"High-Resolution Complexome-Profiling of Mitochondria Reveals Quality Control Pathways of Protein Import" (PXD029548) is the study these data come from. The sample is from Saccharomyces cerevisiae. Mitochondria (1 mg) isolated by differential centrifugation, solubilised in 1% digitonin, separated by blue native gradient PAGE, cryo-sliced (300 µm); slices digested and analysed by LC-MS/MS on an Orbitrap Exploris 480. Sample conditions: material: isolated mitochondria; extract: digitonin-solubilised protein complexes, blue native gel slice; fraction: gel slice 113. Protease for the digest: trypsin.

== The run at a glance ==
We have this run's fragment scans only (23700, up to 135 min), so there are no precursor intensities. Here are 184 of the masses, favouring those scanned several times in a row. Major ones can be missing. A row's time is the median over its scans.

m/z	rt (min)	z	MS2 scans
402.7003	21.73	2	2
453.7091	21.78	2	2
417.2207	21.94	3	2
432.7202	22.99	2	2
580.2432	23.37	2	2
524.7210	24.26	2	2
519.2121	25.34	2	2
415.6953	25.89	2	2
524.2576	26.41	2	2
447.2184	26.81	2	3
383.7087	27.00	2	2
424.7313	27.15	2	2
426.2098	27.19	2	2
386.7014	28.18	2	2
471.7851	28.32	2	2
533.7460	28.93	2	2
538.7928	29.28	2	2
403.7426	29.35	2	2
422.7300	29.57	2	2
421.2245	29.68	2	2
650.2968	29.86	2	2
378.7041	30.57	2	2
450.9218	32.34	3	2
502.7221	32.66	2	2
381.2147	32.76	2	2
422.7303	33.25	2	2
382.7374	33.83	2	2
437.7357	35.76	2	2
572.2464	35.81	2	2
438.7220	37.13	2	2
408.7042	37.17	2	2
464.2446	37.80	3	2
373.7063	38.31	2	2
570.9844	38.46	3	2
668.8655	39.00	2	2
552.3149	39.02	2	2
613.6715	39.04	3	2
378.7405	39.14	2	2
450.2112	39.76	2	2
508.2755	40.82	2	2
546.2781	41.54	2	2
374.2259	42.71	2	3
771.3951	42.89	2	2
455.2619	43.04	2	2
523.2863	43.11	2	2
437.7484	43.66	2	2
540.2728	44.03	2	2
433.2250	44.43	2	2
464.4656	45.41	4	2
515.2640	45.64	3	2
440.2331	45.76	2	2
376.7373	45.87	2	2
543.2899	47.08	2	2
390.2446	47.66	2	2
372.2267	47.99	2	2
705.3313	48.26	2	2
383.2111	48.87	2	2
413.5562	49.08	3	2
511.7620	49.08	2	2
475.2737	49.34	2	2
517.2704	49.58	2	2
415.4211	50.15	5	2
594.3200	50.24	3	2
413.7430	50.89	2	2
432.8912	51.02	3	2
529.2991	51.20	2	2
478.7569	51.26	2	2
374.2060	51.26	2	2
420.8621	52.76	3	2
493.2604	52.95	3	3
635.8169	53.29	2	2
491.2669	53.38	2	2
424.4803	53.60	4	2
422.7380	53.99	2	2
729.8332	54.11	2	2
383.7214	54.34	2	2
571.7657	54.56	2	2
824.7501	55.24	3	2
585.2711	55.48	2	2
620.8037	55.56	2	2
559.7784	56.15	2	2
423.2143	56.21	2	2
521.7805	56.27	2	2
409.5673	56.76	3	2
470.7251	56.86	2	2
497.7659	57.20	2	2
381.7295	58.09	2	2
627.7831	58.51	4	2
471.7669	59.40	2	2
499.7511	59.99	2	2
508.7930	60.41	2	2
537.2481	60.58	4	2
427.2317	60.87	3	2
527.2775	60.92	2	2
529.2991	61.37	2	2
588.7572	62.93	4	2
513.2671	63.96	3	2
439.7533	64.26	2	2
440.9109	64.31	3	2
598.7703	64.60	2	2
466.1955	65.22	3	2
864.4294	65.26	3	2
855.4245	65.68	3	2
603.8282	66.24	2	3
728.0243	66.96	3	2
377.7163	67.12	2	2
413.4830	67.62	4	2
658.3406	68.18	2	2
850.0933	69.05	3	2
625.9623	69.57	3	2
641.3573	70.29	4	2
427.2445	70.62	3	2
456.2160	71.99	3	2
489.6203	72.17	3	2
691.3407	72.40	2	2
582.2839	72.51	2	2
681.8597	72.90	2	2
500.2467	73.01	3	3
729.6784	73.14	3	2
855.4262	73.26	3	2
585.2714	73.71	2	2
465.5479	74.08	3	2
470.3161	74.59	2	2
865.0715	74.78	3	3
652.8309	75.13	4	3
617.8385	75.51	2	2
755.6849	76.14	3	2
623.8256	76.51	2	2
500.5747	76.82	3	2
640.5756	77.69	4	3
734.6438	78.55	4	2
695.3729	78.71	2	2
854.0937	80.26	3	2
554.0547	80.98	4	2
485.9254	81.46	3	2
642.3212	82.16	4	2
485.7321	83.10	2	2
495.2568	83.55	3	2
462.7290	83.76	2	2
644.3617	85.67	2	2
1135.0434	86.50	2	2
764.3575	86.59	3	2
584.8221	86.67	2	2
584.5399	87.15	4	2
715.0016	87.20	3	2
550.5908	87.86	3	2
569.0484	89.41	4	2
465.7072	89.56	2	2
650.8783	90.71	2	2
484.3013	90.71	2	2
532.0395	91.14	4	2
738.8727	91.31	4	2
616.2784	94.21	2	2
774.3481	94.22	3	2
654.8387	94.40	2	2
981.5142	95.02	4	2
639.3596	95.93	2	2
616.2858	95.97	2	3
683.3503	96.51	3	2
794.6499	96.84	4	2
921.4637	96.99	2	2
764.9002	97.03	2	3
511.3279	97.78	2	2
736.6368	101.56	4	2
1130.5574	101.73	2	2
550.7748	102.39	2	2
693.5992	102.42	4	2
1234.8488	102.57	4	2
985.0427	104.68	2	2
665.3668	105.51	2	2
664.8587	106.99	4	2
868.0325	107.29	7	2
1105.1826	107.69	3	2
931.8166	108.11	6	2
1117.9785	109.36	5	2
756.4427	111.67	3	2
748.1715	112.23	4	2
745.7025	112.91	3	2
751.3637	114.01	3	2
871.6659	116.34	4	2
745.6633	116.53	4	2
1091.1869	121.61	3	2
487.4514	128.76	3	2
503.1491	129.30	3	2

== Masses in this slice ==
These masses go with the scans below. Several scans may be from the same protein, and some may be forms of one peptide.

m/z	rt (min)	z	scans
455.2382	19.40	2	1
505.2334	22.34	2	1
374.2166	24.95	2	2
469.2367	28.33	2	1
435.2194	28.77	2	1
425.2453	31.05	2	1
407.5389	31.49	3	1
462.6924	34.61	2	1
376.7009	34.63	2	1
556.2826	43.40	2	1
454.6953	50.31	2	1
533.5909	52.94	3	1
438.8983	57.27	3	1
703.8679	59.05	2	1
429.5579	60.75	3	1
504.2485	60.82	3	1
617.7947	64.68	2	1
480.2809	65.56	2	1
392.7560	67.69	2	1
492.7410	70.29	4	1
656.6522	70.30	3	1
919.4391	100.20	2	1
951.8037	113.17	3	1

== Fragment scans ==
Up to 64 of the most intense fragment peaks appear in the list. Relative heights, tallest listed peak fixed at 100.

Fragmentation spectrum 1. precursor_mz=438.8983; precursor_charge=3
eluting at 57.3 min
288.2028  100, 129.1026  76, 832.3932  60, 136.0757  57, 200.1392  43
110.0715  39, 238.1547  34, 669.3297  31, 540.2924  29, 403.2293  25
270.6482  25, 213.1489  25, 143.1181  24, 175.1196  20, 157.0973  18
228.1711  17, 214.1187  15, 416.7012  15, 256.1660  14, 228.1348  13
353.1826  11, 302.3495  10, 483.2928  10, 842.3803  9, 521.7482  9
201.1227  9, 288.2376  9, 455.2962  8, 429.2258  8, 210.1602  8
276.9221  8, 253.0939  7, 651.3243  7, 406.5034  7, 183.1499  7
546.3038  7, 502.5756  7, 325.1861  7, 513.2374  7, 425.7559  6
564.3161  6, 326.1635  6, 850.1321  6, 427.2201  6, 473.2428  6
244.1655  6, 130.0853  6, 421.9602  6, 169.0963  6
Potential peptides:
* [+27.9949]-KVNIYEHDLR (leaning)
Protein: Protein MSS51, mitochondrial (MSS51, P32335), if the peptide is right
Peak identities:
m/z 110.0715: immonium H
m/z 129.1026: a1
m/z 136.0757: immonium Y
m/z 157.0973: b1
m/z 175.1196: y1
m/z 200.1392: int(NI-CO)
m/z 214.1187: int(VN)
m/z 228.1348: int(NI)
m/z 228.1711: a2
m/z 238.1547: b2-H2O
m/z 253.0939: int(HD)
m/z 256.1660: b2
m/z 270.6482: y4^2+
m/z 288.2028: y2
m/z 326.1635: y5-H2O^2+
m/z 353.1826: b3-NH3
m/z 403.2293: y3
m/z 416.7012: y6^2+
m/z 455.2962: a4
m/z 473.2428: y7^2+
m/z 483.2928: b4
m/z 521.7482: y8-NH3^2+
m/z 540.2924: y4
m/z 651.3243: y5-H2O
m/z 669.3297: y5
m/z 832.3932: y6

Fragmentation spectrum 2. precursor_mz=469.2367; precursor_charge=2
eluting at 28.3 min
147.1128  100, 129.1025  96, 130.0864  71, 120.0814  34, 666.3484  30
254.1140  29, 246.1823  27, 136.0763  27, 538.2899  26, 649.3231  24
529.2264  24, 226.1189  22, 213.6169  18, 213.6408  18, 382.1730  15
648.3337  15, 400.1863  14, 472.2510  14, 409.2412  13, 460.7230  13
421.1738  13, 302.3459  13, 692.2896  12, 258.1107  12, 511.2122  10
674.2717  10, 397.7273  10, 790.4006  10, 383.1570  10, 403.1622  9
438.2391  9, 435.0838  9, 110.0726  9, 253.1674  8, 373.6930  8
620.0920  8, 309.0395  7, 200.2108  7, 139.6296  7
Potential peptides:
* [+27.9949]-DKQEYVK (fairly confident)
Protein: Protein MSS51, mitochondrial (MSS51, P32335)
Peak identities:
m/z 129.1025: y1-H2O
m/z 130.0864: y1-NH3
m/z 136.0763: immonium Y
m/z 147.1128: y1
m/z 246.1823: y2
m/z 254.1140: b2-H2O
m/z 258.1107: int(QE)
m/z 382.1730: b3-H2O
m/z 383.1570: b3-NH3
m/z 397.7273: y6^2+
m/z 400.1863: b3
m/z 403.1622: int(QEY-H2O)
m/z 409.2412: y3
m/z 421.1738: int(QEY)
m/z 460.7230: p-NH3^2+
m/z 511.2122: b4-H2O
m/z 529.2264: b4
m/z 538.2899: y4
m/z 648.3337: y5-H2O
m/z 649.3231: y5-NH3
m/z 666.3484: y5
m/z 674.2717: b5-H2O
m/z 692.2896: b5

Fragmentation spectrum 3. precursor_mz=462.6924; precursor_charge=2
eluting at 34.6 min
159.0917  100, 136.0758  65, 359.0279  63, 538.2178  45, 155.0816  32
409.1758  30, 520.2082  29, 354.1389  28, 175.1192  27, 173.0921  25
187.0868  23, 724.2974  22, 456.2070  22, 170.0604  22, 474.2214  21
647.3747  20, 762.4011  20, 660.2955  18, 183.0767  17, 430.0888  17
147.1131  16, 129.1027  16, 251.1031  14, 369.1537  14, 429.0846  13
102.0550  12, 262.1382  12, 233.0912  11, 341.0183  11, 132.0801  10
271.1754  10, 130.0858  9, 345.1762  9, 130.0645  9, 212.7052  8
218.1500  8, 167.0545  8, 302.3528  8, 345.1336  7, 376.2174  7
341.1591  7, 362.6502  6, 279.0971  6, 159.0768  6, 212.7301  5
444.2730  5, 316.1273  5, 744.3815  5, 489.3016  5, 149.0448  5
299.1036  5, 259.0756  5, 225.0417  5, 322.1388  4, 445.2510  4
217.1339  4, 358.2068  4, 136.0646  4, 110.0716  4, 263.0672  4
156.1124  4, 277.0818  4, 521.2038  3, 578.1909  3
Potential peptides:
* EAWEM[+15.9949]DK (confident)
Protein: Protein MSS51, mitochondrial (MSS51, P32335)
Peak identities:
m/z 102.0550: a1
m/z 129.1027: y1-H2O
m/z 130.0858: y1-NH3
m/z 147.1131: y1
m/z 159.0917: immonium W
m/z 173.0921: a2
m/z 183.0767: b2-H2O
m/z 262.1382: y2
m/z 345.1762: y3-CH4SO
m/z 354.1389: y5-NH3^2+
m/z 362.6502: y5^2+
m/z 369.1537: b3-H2O
m/z 409.1758: y3
m/z 474.2214: y4-CH4SO
m/z 520.2082: y4-H2O
m/z 538.2178: y4
m/z 578.1909: int(WEM[+15.9949]D)
m/z 660.2955: y5-CH4SO
m/z 724.2974: y5
Further peaks fit a co-eluting peptide: YDGTLSAAK [z=2] - y2 218.1500, b2 279.0971, y4 376.2174, y5 489.3016, y7 647.3747, y8 762.4011

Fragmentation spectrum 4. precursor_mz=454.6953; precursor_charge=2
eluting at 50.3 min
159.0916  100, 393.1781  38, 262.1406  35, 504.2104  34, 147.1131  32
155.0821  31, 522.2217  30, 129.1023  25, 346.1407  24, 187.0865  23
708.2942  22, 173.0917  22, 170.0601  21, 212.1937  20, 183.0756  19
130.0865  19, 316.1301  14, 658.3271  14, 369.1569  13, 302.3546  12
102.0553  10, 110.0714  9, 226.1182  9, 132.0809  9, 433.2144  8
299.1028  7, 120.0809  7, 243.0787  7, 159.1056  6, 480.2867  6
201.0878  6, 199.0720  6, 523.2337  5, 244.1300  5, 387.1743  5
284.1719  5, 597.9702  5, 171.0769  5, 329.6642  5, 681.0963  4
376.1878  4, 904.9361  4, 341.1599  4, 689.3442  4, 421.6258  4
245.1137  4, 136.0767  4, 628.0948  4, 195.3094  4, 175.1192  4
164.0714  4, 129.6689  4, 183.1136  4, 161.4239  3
Relative to scan 3, this peptide measures about 15.99 Da lighter. Shared peaks include scan 3's y1 and y2. Shifted by that mass: that scan's y3 to 393.1781, y4 to 522.2217, y5 to 708.2942.
Potential peptides:
* EAWEMDK (confident)
Protein: Protein MSS51, mitochondrial (MSS51, P32335)
Peak identities:
m/z 102.0553: a1
m/z 129.1023: y1-H2O
m/z 130.0865: y1-NH3
m/z 147.1131: y1
m/z 159.0916: immonium W
m/z 173.0917: a2
m/z 183.0756: b2-H2O
m/z 201.0878: b2
m/z 244.1300: y2-H2O
m/z 245.1137: y2-NH3
m/z 262.1406: y2
m/z 316.1301: int(WE)
m/z 346.1407: y5-NH3^2+
m/z 369.1569: b3-H2O
m/z 393.1781: y3
m/z 504.2104: y4-H2O
m/z 522.2217: y4
m/z 708.2942: y5

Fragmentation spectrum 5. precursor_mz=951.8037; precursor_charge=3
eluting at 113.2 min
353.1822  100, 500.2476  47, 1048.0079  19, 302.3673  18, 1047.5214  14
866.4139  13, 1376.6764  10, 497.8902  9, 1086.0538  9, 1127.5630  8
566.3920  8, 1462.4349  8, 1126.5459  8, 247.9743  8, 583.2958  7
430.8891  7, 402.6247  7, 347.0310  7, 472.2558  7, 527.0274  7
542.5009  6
Potential peptides:
* [-17.0265]-QLQFLFPEQSFEIHFIGPEC[+57.0215]LYK (fairly confident)
Protein: Protein MSS51, mitochondrial (MSS51, P32335)
Peak identities:
m/z 353.1822: b3
m/z 472.2558: a4
m/z 500.2476: b4
m/z 583.2958: y4
m/z 866.4139: y7
m/z 1047.5214: y17^2+
m/z 1126.5459: y9
m/z 1127.5630: b19-NH3^2+
m/z 1376.6764: y11

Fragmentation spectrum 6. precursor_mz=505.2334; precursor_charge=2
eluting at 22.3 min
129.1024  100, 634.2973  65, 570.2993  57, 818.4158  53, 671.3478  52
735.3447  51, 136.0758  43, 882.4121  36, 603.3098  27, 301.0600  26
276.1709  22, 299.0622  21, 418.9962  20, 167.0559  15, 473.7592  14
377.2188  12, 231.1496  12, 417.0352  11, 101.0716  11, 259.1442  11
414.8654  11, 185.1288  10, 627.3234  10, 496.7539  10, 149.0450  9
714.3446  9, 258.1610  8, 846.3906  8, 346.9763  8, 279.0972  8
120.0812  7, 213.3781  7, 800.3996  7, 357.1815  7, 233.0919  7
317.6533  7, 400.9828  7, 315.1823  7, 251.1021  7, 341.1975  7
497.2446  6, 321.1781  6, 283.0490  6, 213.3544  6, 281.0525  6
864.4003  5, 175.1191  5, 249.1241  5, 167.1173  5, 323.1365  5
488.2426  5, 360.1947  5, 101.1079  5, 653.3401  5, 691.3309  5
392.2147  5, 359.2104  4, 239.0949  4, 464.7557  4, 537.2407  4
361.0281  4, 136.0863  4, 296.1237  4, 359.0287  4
Potential peptides:
* YDQPNASSK (fairly confident)
Protein: Amino-acid acetyltransferase, mitochondrial (ARG2, P40360)
Peak identities:
m/z 101.0716: immonium Q
m/z 101.1079: immonium K
m/z 129.1024: y1-H2O
m/z 136.0758: immonium Y
m/z 251.1021: a2
m/z 279.0972: b2
m/z 321.1781: y3
m/z 357.1815: y7-H2O^2+
m/z 392.2147: y4
m/z 488.2426: y5-H2O
m/z 603.3098: y6
m/z 714.3446: y7-NH3
m/z 846.3906: y8
Further peaks fit a co-eluting peptide: KFTPSM[+15.9949]QR [z=2] - y1 175.1191, b2 276.1709, b3 377.2188, y5 634.2973, y6 735.3447, y7 882.4121

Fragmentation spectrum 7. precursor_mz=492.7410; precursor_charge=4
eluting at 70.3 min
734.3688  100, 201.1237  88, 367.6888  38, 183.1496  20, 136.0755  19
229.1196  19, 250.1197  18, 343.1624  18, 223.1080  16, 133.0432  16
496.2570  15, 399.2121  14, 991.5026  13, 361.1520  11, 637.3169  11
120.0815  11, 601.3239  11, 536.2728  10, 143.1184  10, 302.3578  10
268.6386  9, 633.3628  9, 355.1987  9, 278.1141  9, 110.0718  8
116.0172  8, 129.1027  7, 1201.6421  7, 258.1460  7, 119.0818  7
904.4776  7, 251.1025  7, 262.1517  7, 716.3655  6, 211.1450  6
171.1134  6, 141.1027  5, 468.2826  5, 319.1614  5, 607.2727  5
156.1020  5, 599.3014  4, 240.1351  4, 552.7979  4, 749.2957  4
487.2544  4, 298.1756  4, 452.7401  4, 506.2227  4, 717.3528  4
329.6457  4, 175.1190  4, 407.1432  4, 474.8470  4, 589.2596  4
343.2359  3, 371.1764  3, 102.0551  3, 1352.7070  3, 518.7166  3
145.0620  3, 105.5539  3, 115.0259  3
Potential peptides:
* DINYTC[+57.0215]PLSGIPTHHSR (confident)
Protein: Protein MSS51, mitochondrial (MSS51, P32335)
Peak identities:
m/z 110.0718: immonium H
m/z 133.0432: immonium C(cam)
m/z 136.0755: immonium Y
m/z 143.1184: int(GI-CO)
m/z 145.0620: int(SG)
m/z 171.1134: int(GI)
m/z 175.1190: y1
m/z 183.1496: int(PL-CO)
m/z 201.1237: a2
m/z 211.1450: int(PL)
m/z 229.1196: b2
m/z 240.1351: int(LSG-H2O)
m/z 250.1197: int(NY-CO)
m/z 258.1460: int(LSG)
m/z 262.1517: y2
m/z 268.6386: y4^2+
m/z 278.1141: int(NY)
m/z 298.1756: int(PLS)
m/z 319.1614: y5^2+
m/z 343.1624: b3
m/z 355.1987: int(PLSG)
m/z 367.6888: y6^2+
m/z 371.1764: int(C[+57.0215]PL)
m/z 399.2121: y3
m/z 452.7401: y8^2+
m/z 468.2826: int(PLSGI)
m/z 487.2544: y9-H2O^2+
m/z 496.2570: y9^2+
m/z 506.2227: b4
m/z 536.2728: y4
m/z 552.7979: y10^2+
m/z 589.2596: b5-H2O
m/z 601.3239: y11^2+
m/z 607.2727: b5
m/z 637.3169: y5
m/z 716.3655: y6-H2O
m/z 717.3528: y6-NH3
m/z 734.3688: y6
m/z 749.2957: b6-H2O
m/z 904.4776: y8
m/z 991.5026: y9
m/z 1201.6421: y11

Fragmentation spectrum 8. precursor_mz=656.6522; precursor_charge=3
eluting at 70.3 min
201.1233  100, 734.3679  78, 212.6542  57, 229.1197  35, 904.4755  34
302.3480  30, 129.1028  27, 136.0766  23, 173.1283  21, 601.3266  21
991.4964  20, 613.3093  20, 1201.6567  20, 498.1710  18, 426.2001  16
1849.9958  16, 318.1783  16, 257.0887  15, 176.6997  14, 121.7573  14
Same neutral mass as scan 7, in a different charge state and at about the same time. The peaks in common include that scan's b2, y6, y8, y9, y11 and y11^2+.
Potential peptides:
* DINYTC[+57.0215]PLSGIPTHHSR (fairly confident)
Protein: Protein MSS51, mitochondrial (MSS51, P32335)
Peak identities:
m/z 136.0766: immonium Y
m/z 201.1233: a2
m/z 229.1197: b2
m/z 601.3266: y11^2+
m/z 734.3679: y6
m/z 904.4755: y8
m/z 991.4964: y9
m/z 1201.6567: y11

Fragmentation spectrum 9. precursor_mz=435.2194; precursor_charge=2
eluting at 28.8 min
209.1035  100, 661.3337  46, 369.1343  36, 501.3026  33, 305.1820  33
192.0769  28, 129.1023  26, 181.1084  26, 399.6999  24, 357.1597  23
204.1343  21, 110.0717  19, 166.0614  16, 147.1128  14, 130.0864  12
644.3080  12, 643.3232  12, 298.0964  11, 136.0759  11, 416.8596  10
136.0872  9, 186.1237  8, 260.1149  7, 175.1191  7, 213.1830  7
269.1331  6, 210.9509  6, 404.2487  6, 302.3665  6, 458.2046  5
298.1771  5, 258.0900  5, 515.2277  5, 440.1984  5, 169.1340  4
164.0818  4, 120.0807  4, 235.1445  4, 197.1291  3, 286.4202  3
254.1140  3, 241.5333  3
Potential peptides:
* AHC[+57.0215]PVTGK (confident)
Protein: Protein MSS51, mitochondrial (MSS51, P32335)
Peak identities:
m/z 110.0717: immonium H
m/z 129.1023: y1-H2O
m/z 130.0864: y1-NH3
m/z 147.1128: y1
m/z 169.1340: int(PV-CO)
m/z 181.1084: a2
m/z 186.1237: y2-H2O
m/z 197.1291: int(PV)
m/z 204.1343: y2
m/z 209.1035: b2
m/z 258.0900: int(C[+57.0215]P)
m/z 298.0964: int(HC[+57.0215])
m/z 298.1771: int(PVT)
m/z 305.1820: y3
m/z 357.1597: int(C[+57.0215]PV)
m/z 369.1343: b3
m/z 399.6999: y7^2+
m/z 404.2487: y4
m/z 458.2046: int(C[+57.0215]PVT)
m/z 501.3026: y5
m/z 643.3232: y6-H2O
m/z 644.3080: y6-NH3
m/z 661.3337: y6

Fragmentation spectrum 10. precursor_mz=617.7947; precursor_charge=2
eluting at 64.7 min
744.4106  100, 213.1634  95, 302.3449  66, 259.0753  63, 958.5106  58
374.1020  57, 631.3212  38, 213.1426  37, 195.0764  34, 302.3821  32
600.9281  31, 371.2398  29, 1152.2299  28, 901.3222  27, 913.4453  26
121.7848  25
Potential peptides:
* EM[+15.9949]DVLMEPVR (fairly confident)
Protein: Protein MSS51, mitochondrial (MSS51, P32335)
Peak identities:
m/z 259.0753: b2-H2O
m/z 371.2398: y3
m/z 374.1020: b3-H2O
m/z 631.3212: y5
m/z 744.4106: y6
m/z 958.5106: y8

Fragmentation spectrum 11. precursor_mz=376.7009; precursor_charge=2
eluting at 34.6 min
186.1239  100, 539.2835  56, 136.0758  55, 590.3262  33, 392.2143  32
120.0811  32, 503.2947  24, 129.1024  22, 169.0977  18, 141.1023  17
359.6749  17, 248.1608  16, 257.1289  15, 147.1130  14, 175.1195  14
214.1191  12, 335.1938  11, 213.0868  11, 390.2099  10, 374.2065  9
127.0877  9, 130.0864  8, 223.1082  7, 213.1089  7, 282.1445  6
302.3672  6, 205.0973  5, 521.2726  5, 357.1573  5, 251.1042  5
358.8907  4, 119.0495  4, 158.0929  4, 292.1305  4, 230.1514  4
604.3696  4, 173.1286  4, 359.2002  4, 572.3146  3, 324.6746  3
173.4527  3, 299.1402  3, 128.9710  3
Potential peptides:
* NVFGSTK (confident)
Protein: Protein MSS51, mitochondrial (MSS51, P32335)
Peak identities:
m/z 120.0811: immonium F
m/z 129.1024: y1-H2O
m/z 130.0864: y1-NH3
m/z 147.1130: y1
m/z 186.1239: a2
m/z 205.0973: int(FG)
m/z 214.1191: b2
m/z 230.1514: y2-H2O
m/z 248.1608: y2
m/z 292.1305: int(FGS)
m/z 335.1938: y3
m/z 374.2065: y4-H2O
m/z 392.2143: y4
m/z 521.2726: y5-H2O
m/z 539.2835: y5

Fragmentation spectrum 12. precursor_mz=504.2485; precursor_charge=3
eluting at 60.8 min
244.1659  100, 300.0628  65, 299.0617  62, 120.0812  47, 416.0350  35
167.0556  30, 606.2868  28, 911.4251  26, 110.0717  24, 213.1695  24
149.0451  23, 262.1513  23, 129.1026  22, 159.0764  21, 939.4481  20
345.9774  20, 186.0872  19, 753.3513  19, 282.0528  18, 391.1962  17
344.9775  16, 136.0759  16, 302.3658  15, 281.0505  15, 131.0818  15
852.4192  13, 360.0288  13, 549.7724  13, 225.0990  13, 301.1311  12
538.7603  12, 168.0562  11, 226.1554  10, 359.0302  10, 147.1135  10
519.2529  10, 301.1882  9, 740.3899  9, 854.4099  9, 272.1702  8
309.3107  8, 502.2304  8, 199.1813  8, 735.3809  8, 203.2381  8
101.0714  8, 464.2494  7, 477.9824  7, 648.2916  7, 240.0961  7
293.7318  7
Potential peptides:
* TGLYHSVFSQESR (confident)
Protein: Amino-acid acetyltransferase, mitochondrial (ARG2, P40360)
Peak identities:
m/z 101.0714: immonium Q
m/z 110.0717: immonium H
m/z 120.0812: immonium F
m/z 131.0818: a2
m/z 136.0759: immonium Y
m/z 159.0764: b2
m/z 244.1659: a3
m/z 262.1513: y2
m/z 391.1962: y3
m/z 502.2304: y4-NH3
m/z 519.2529: y4
m/z 538.7603: y9^2+
m/z 606.2868: y5
m/z 753.3513: y6
m/z 852.4192: y7
m/z 939.4481: y8

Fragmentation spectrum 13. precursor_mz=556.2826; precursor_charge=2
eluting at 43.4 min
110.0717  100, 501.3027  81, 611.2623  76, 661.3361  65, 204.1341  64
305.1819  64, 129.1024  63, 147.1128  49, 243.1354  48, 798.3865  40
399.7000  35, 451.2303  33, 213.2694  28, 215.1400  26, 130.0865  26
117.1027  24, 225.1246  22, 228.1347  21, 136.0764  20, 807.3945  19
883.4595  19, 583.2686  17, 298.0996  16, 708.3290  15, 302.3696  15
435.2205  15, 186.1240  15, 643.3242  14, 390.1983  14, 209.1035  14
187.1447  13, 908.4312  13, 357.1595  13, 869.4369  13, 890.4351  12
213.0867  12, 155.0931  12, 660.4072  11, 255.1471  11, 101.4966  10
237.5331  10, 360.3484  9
Relative to scan 9, the neutral mass is about 242.13 Da heavier. Shared peaks include that scan's y1, y2, y3, y5, y6 and y7^2+. Moved by the same mass: that scan's b2 to 451.2303 (b4 here), b3 to 611.2623 (b5 here).
Potential peptides:
* [+27.9949]-TLAHC[+57.0215]PVTGK (leaning)
* T[+27.9949]LAHC[+57.0215]PVTGK (doubtful)
Protein: Protein MSS51, mitochondrial (MSS51, P32335)
Peak identities for the first candidate:
m/z 110.0717: immonium H
m/z 129.1024: y1-H2O
m/z 130.0865: y1-NH3
m/z 147.1128: y1
m/z 186.1240: y2-H2O
m/z 204.1341: y2
m/z 209.1035: int(AH)
m/z 215.1400: a2
m/z 225.1246: b2-H2O
m/z 243.1354: b2
m/z 298.0996: int(HC[+57.0215])
m/z 305.1819: y3
m/z 357.1595: int(C[+57.0215]PV)
m/z 399.7000: y7^2+
m/z 435.2205: y8^2+
m/z 451.2303: b4
m/z 501.3027: y5
m/z 583.2686: a5
m/z 611.2623: b5
m/z 643.3242: y6-H2O
m/z 661.3361: y6
m/z 798.3865: y7
m/z 869.4369: y8
m/z 908.4312: b8

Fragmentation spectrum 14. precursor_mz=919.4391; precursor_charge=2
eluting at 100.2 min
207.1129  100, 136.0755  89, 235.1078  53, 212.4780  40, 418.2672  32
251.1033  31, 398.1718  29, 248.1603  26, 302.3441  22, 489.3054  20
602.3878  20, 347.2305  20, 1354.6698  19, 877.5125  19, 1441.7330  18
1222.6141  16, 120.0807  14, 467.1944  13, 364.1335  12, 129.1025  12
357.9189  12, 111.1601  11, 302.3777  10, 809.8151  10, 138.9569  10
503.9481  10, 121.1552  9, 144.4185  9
Potential peptides:
* SFYSMDTEFQLAAVTK (confident)
Protein: Protein MSS51, mitochondrial (MSS51, P32335)
Peak identities:
m/z 120.0807: immonium F
m/z 129.1025: y1-H2O
m/z 136.0755: immonium Y
m/z 207.1129: a2
m/z 235.1078: b2
m/z 248.1603: y2
m/z 251.1033: int(YS)
m/z 347.2305: y3
m/z 398.1718: b3
m/z 418.2672: y4
m/z 467.1944: b4-H2O
m/z 489.3054: y5
m/z 602.3878: y6
m/z 877.5125: y8

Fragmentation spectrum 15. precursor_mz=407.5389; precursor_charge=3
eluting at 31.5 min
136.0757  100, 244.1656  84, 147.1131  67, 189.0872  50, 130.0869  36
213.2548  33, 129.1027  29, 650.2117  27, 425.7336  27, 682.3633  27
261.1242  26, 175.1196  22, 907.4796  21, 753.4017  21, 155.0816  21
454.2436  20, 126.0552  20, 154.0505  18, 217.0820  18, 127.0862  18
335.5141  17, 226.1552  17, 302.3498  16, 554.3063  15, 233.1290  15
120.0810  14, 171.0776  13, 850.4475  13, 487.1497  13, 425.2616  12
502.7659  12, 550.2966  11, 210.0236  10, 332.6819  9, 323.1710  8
Potential peptides:
* SEPGPAQEHIR (confident)
Protein: Dolichyl-phosphate-mannose--protein mannosyltransferase 5 (PMT5, P52867)
Peak identities:
m/z 175.1196: y1
m/z 189.0872: a2
m/z 217.0820: b2
m/z 323.1710: int(PGPA)
m/z 332.6819: y5-H2O^2+
m/z 335.5141: y9^3+
m/z 425.2616: y3
m/z 425.7336: y7^2+
m/z 454.2436: y8^2+
m/z 502.7659: y9^2+
m/z 554.3063: y4
m/z 682.3633: y5
m/z 753.4017: y6
m/z 850.4475: y7
m/z 907.4796: y8

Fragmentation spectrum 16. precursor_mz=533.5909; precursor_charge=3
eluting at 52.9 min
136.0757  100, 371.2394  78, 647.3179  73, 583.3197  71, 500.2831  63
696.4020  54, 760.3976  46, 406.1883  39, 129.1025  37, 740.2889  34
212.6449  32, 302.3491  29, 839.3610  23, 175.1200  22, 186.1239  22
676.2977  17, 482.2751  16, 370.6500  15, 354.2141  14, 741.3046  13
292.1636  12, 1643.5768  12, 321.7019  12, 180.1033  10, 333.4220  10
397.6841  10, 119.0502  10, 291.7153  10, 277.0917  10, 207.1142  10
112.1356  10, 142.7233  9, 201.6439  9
Potential peptides:
* YGKEM[+15.9949]DVLM[+15.9949]EPVR (confident)
Protein: Protein MSS51, mitochondrial (MSS51, P32335)
Peak identities:
m/z 136.0757: immonium Y
m/z 175.1200: y1
m/z 186.1239: y3^2+
m/z 354.2141: y3-NH3
m/z 370.6500: b6^2+
m/z 371.2394: y3
m/z 482.2751: y4-H2O
m/z 500.2831: y4
m/z 583.3197: y5-CH4SO
m/z 647.3179: y5
m/z 676.2977: b6-CH4SO
m/z 696.4020: y6-CH4SO
m/z 740.2889: b6
m/z 760.3976: y6
m/z 839.3610: b7

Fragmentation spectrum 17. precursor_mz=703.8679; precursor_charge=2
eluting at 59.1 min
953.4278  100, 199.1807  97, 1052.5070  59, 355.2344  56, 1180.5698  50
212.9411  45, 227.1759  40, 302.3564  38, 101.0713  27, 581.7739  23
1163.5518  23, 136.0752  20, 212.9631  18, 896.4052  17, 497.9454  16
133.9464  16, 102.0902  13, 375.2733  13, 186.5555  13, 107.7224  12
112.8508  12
Potential peptides:
* ILQESSIAQFDR (tentative)
Protein: Gamma tubulin complex adapter SPC72 (SPC72, P39723), if the peptide is right
Peak identities:
m/z 101.0713: immonium Q
m/z 199.1807: a2
m/z 227.1759: b2
m/z 355.2344: b3
m/z 581.7739: y10-H2O^2+
m/z 1052.5070: y9
m/z 1163.5518: y10-NH3
m/z 1180.5698: y10

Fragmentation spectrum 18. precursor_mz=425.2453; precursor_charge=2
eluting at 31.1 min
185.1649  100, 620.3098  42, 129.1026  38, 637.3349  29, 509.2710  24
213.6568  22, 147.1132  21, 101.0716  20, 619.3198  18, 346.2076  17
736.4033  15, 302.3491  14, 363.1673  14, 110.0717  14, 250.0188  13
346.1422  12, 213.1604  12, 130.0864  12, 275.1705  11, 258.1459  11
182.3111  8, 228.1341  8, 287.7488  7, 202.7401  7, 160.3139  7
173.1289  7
Potential peptides:
* LVQYAQK (confident)
Protein: Mitochondrial-processing peptidase subunit beta (MAS1, P10507)
Peak identities:
m/z 101.0716: immonium Q
m/z 129.1026: y1-H2O
m/z 130.0864: y1-NH3
m/z 147.1132: y1
m/z 185.1649: a2
m/z 213.1604: b2
m/z 228.1341: int(VQ)
m/z 258.1459: y2-NH3
m/z 275.1705: y2
m/z 346.2076: y3
m/z 363.1673: int(QYA)
m/z 509.2710: y4
m/z 620.3098: y5-NH3
m/z 637.3349: y5
m/z 736.4033: y6

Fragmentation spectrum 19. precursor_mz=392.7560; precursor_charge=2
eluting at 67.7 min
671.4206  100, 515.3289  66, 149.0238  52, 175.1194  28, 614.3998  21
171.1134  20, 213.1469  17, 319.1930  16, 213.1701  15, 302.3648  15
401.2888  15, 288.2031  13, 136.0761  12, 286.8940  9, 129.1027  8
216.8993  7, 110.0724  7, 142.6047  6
Potential peptides:
* LGVNILR (confident)
Protein: Dolichyl-phosphate-mannose--protein mannosyltransferase 5 (PMT5, P52867)
Peak identities:
m/z 171.1134: b2
m/z 175.1194: y1
m/z 288.2031: y2
m/z 401.2888: y3
m/z 515.3289: y4
m/z 614.3998: y5
m/z 671.4206: y6

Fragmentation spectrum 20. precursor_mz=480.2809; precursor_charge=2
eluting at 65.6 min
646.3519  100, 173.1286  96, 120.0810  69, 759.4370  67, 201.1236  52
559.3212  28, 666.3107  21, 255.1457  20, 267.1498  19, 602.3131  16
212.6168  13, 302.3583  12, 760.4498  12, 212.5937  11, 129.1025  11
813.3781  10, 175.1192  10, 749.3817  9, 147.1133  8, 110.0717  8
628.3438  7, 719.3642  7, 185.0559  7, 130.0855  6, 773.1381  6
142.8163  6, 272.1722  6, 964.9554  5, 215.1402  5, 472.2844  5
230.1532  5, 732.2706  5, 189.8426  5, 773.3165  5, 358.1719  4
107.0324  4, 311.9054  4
Potential peptides:
* SLISSSLPR (confident)
Protein: Amino-acid acetyltransferase, mitochondrial (ARG2, P40360)
Peak identities:
m/z 173.1286: a2
m/z 175.1192: y1
m/z 201.1236: b2
m/z 255.1457: y2-NH3
m/z 272.1722: y2
m/z 472.2844: y4
m/z 559.3212: y5
m/z 628.3438: y6-H2O
m/z 646.3519: y6
m/z 759.4370: y7

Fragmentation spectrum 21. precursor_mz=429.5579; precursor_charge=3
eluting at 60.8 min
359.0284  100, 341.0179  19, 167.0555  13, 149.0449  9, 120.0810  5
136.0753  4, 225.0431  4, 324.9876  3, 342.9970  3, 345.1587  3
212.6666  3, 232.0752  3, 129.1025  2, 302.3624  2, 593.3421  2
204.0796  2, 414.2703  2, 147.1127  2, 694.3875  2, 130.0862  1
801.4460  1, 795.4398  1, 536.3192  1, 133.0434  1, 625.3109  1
Potential peptides:
* C[+57.0215]AIFTTGFNKK (fairly confident)
Protein: Protein MSS51, mitochondrial (MSS51, P32335)
Peak identities:
m/z 120.0810: immonium F
m/z 129.1025: y1-H2O
m/z 130.0862: y1-NH3
m/z 133.0434: a1
m/z 147.1127: y1
m/z 204.0796: a2
m/z 232.0752: b2
m/z 345.1587: b3
m/z 536.3192: y4
m/z 593.3421: y5
m/z 694.3875: y6
m/z 795.4398: y7

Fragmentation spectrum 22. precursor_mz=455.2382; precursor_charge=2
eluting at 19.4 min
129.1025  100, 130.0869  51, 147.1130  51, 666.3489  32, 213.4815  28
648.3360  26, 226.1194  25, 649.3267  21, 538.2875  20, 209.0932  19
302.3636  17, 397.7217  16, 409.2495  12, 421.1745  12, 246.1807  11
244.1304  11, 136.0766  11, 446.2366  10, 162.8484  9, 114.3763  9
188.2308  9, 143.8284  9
Against scan 2, this peptide measures about 28.00 Da lighter. The peaks in common include scan 2's y1, y2, y3, y4, y5 and y6^2+.
Potential peptides:
* DKQEYVK (confident)
Protein: Protein MSS51, mitochondrial (MSS51, P32335)
Peak identities:
m/z 129.1025: y1-H2O
m/z 130.0869: y1-NH3
m/z 136.0766: immonium Y
m/z 147.1130: y1
m/z 226.1194: b2-H2O
m/z 244.1304: b2
m/z 246.1807: y2
m/z 397.7217: y6^2+
m/z 409.2495: y3
m/z 421.1745: int(QEY)
m/z 446.2366: p-H2O^2+
m/z 538.2875: y4
m/z 648.3360: y5-H2O
m/z 649.3267: y5-NH3
m/z 666.3489: y5

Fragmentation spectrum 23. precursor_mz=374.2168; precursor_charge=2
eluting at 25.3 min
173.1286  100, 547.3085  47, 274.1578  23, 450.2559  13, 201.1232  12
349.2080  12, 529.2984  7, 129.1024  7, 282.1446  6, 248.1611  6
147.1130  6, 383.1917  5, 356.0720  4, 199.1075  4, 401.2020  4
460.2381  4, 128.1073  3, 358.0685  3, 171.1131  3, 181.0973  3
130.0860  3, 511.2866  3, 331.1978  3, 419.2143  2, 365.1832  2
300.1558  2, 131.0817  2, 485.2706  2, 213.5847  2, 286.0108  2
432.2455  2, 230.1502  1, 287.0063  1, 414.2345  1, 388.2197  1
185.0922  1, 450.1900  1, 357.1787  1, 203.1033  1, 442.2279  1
Potential peptides:
* SLPTTTK (fairly confident)
Protein: Protein MSS51, mitochondrial (MSS51, P32335)
Peak identities:
m/z 129.1024: y1-H2O
m/z 130.0860: y1-NH3
m/z 147.1130: y1
m/z 171.1131: int(PT-CO)
m/z 173.1286: a2
m/z 181.0973: int(PT-H2O)
m/z 185.0922: int(TT-H2O)
m/z 199.1075: int(PT)
m/z 201.1232: b2
m/z 203.1033: int(TT)
m/z 230.1502: y2-H2O
m/z 248.1611: y2
m/z 274.1578: y5^2+
m/z 282.1446: int(PTT-H2O)
m/z 300.1558: int(PTT)
m/z 331.1978: y3-H2O
m/z 349.2080: y3
m/z 401.2020: int(PTTT)
m/z 432.2455: y4-H2O
m/z 450.2559: y4
m/z 529.2984: y5-H2O
m/z 547.3085: y5

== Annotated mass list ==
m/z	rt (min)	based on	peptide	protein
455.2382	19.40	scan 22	DKQEYVK	MSS51
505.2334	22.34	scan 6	YDQPNASSK	ARG2
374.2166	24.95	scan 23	SLPTTTK	MSS51
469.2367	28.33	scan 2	[+27.9949]-DKQEYVK	MSS51
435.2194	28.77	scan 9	AHC[+57.0215]PVTGK	MSS51
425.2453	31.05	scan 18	LVQYAQK	MAS1
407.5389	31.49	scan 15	SEPGPAQEHIR	PMT5
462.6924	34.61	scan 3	EAWEM[+15.9949]DK	MSS51
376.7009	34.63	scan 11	NVFGSTK	MSS51
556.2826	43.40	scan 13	[+27.9949]-TLAHC[+57.0215]PVTGK (site uncertain)	MSS51
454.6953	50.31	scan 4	EAWEMDK	MSS51
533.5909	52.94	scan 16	YGKEM[+15.9949]DVLM[+15.9949]EPVR	MSS51
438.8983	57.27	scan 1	[+27.9949]-KVNIYEHDLR (uncertain)	MSS51, if the peptide is right
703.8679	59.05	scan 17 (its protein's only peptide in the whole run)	ILQESSIAQFDR (only a guess)	SPC72, if the peptide is right (rests on one peptide)
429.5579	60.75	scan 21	C[+57.0215]AIFTTGFNKK	MSS51
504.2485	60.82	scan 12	TGLYHSVFSQESR	ARG2
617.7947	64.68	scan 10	EM[+15.9949]DVLMEPVR	MSS51
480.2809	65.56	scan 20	SLISSSLPR	ARG2
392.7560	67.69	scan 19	LGVNILR	PMT5
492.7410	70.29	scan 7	DINYTC[+57.0215]PLSGIPTHHSR	MSS51
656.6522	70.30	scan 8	DINYTC[+57.0215]PLSGIPTHHSR	MSS51
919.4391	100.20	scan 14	SFYSMDTEFQLAAVTK	MSS51
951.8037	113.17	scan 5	[-17.0265]-QLQFLFPEQSFEIHFIGPEC[+57.0215]LYK	MSS51

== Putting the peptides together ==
- Scans 2, 3, 4, 5, 7, 8, 9, 10, 11, 13, 14, 16, 21, 22 and 23: 12 peptides of Protein MSS51, mitochondrial (MSS51, P32335). These scans cover residues 81-114, 169-184, 232-238, 262-284, 286-292, 362-372 and 385-404 of its 436 residues. Scan 1 may belong here too.
- Scans 6, 12 and 20: 3 peptides of Amino-acid acetyltransferase, mitochondrial (ARG2, P40360). These scans cover residues 12-20, 126-138 and 309-317 of its 574 residues.
- Scans 15 and 19: 2 peptides of Dolichyl-phosphate-mannose--protein mannosyltransferase 5 (PMT5, P52867). These scans cover residues 448-458 and 609-615 of its 743 residues.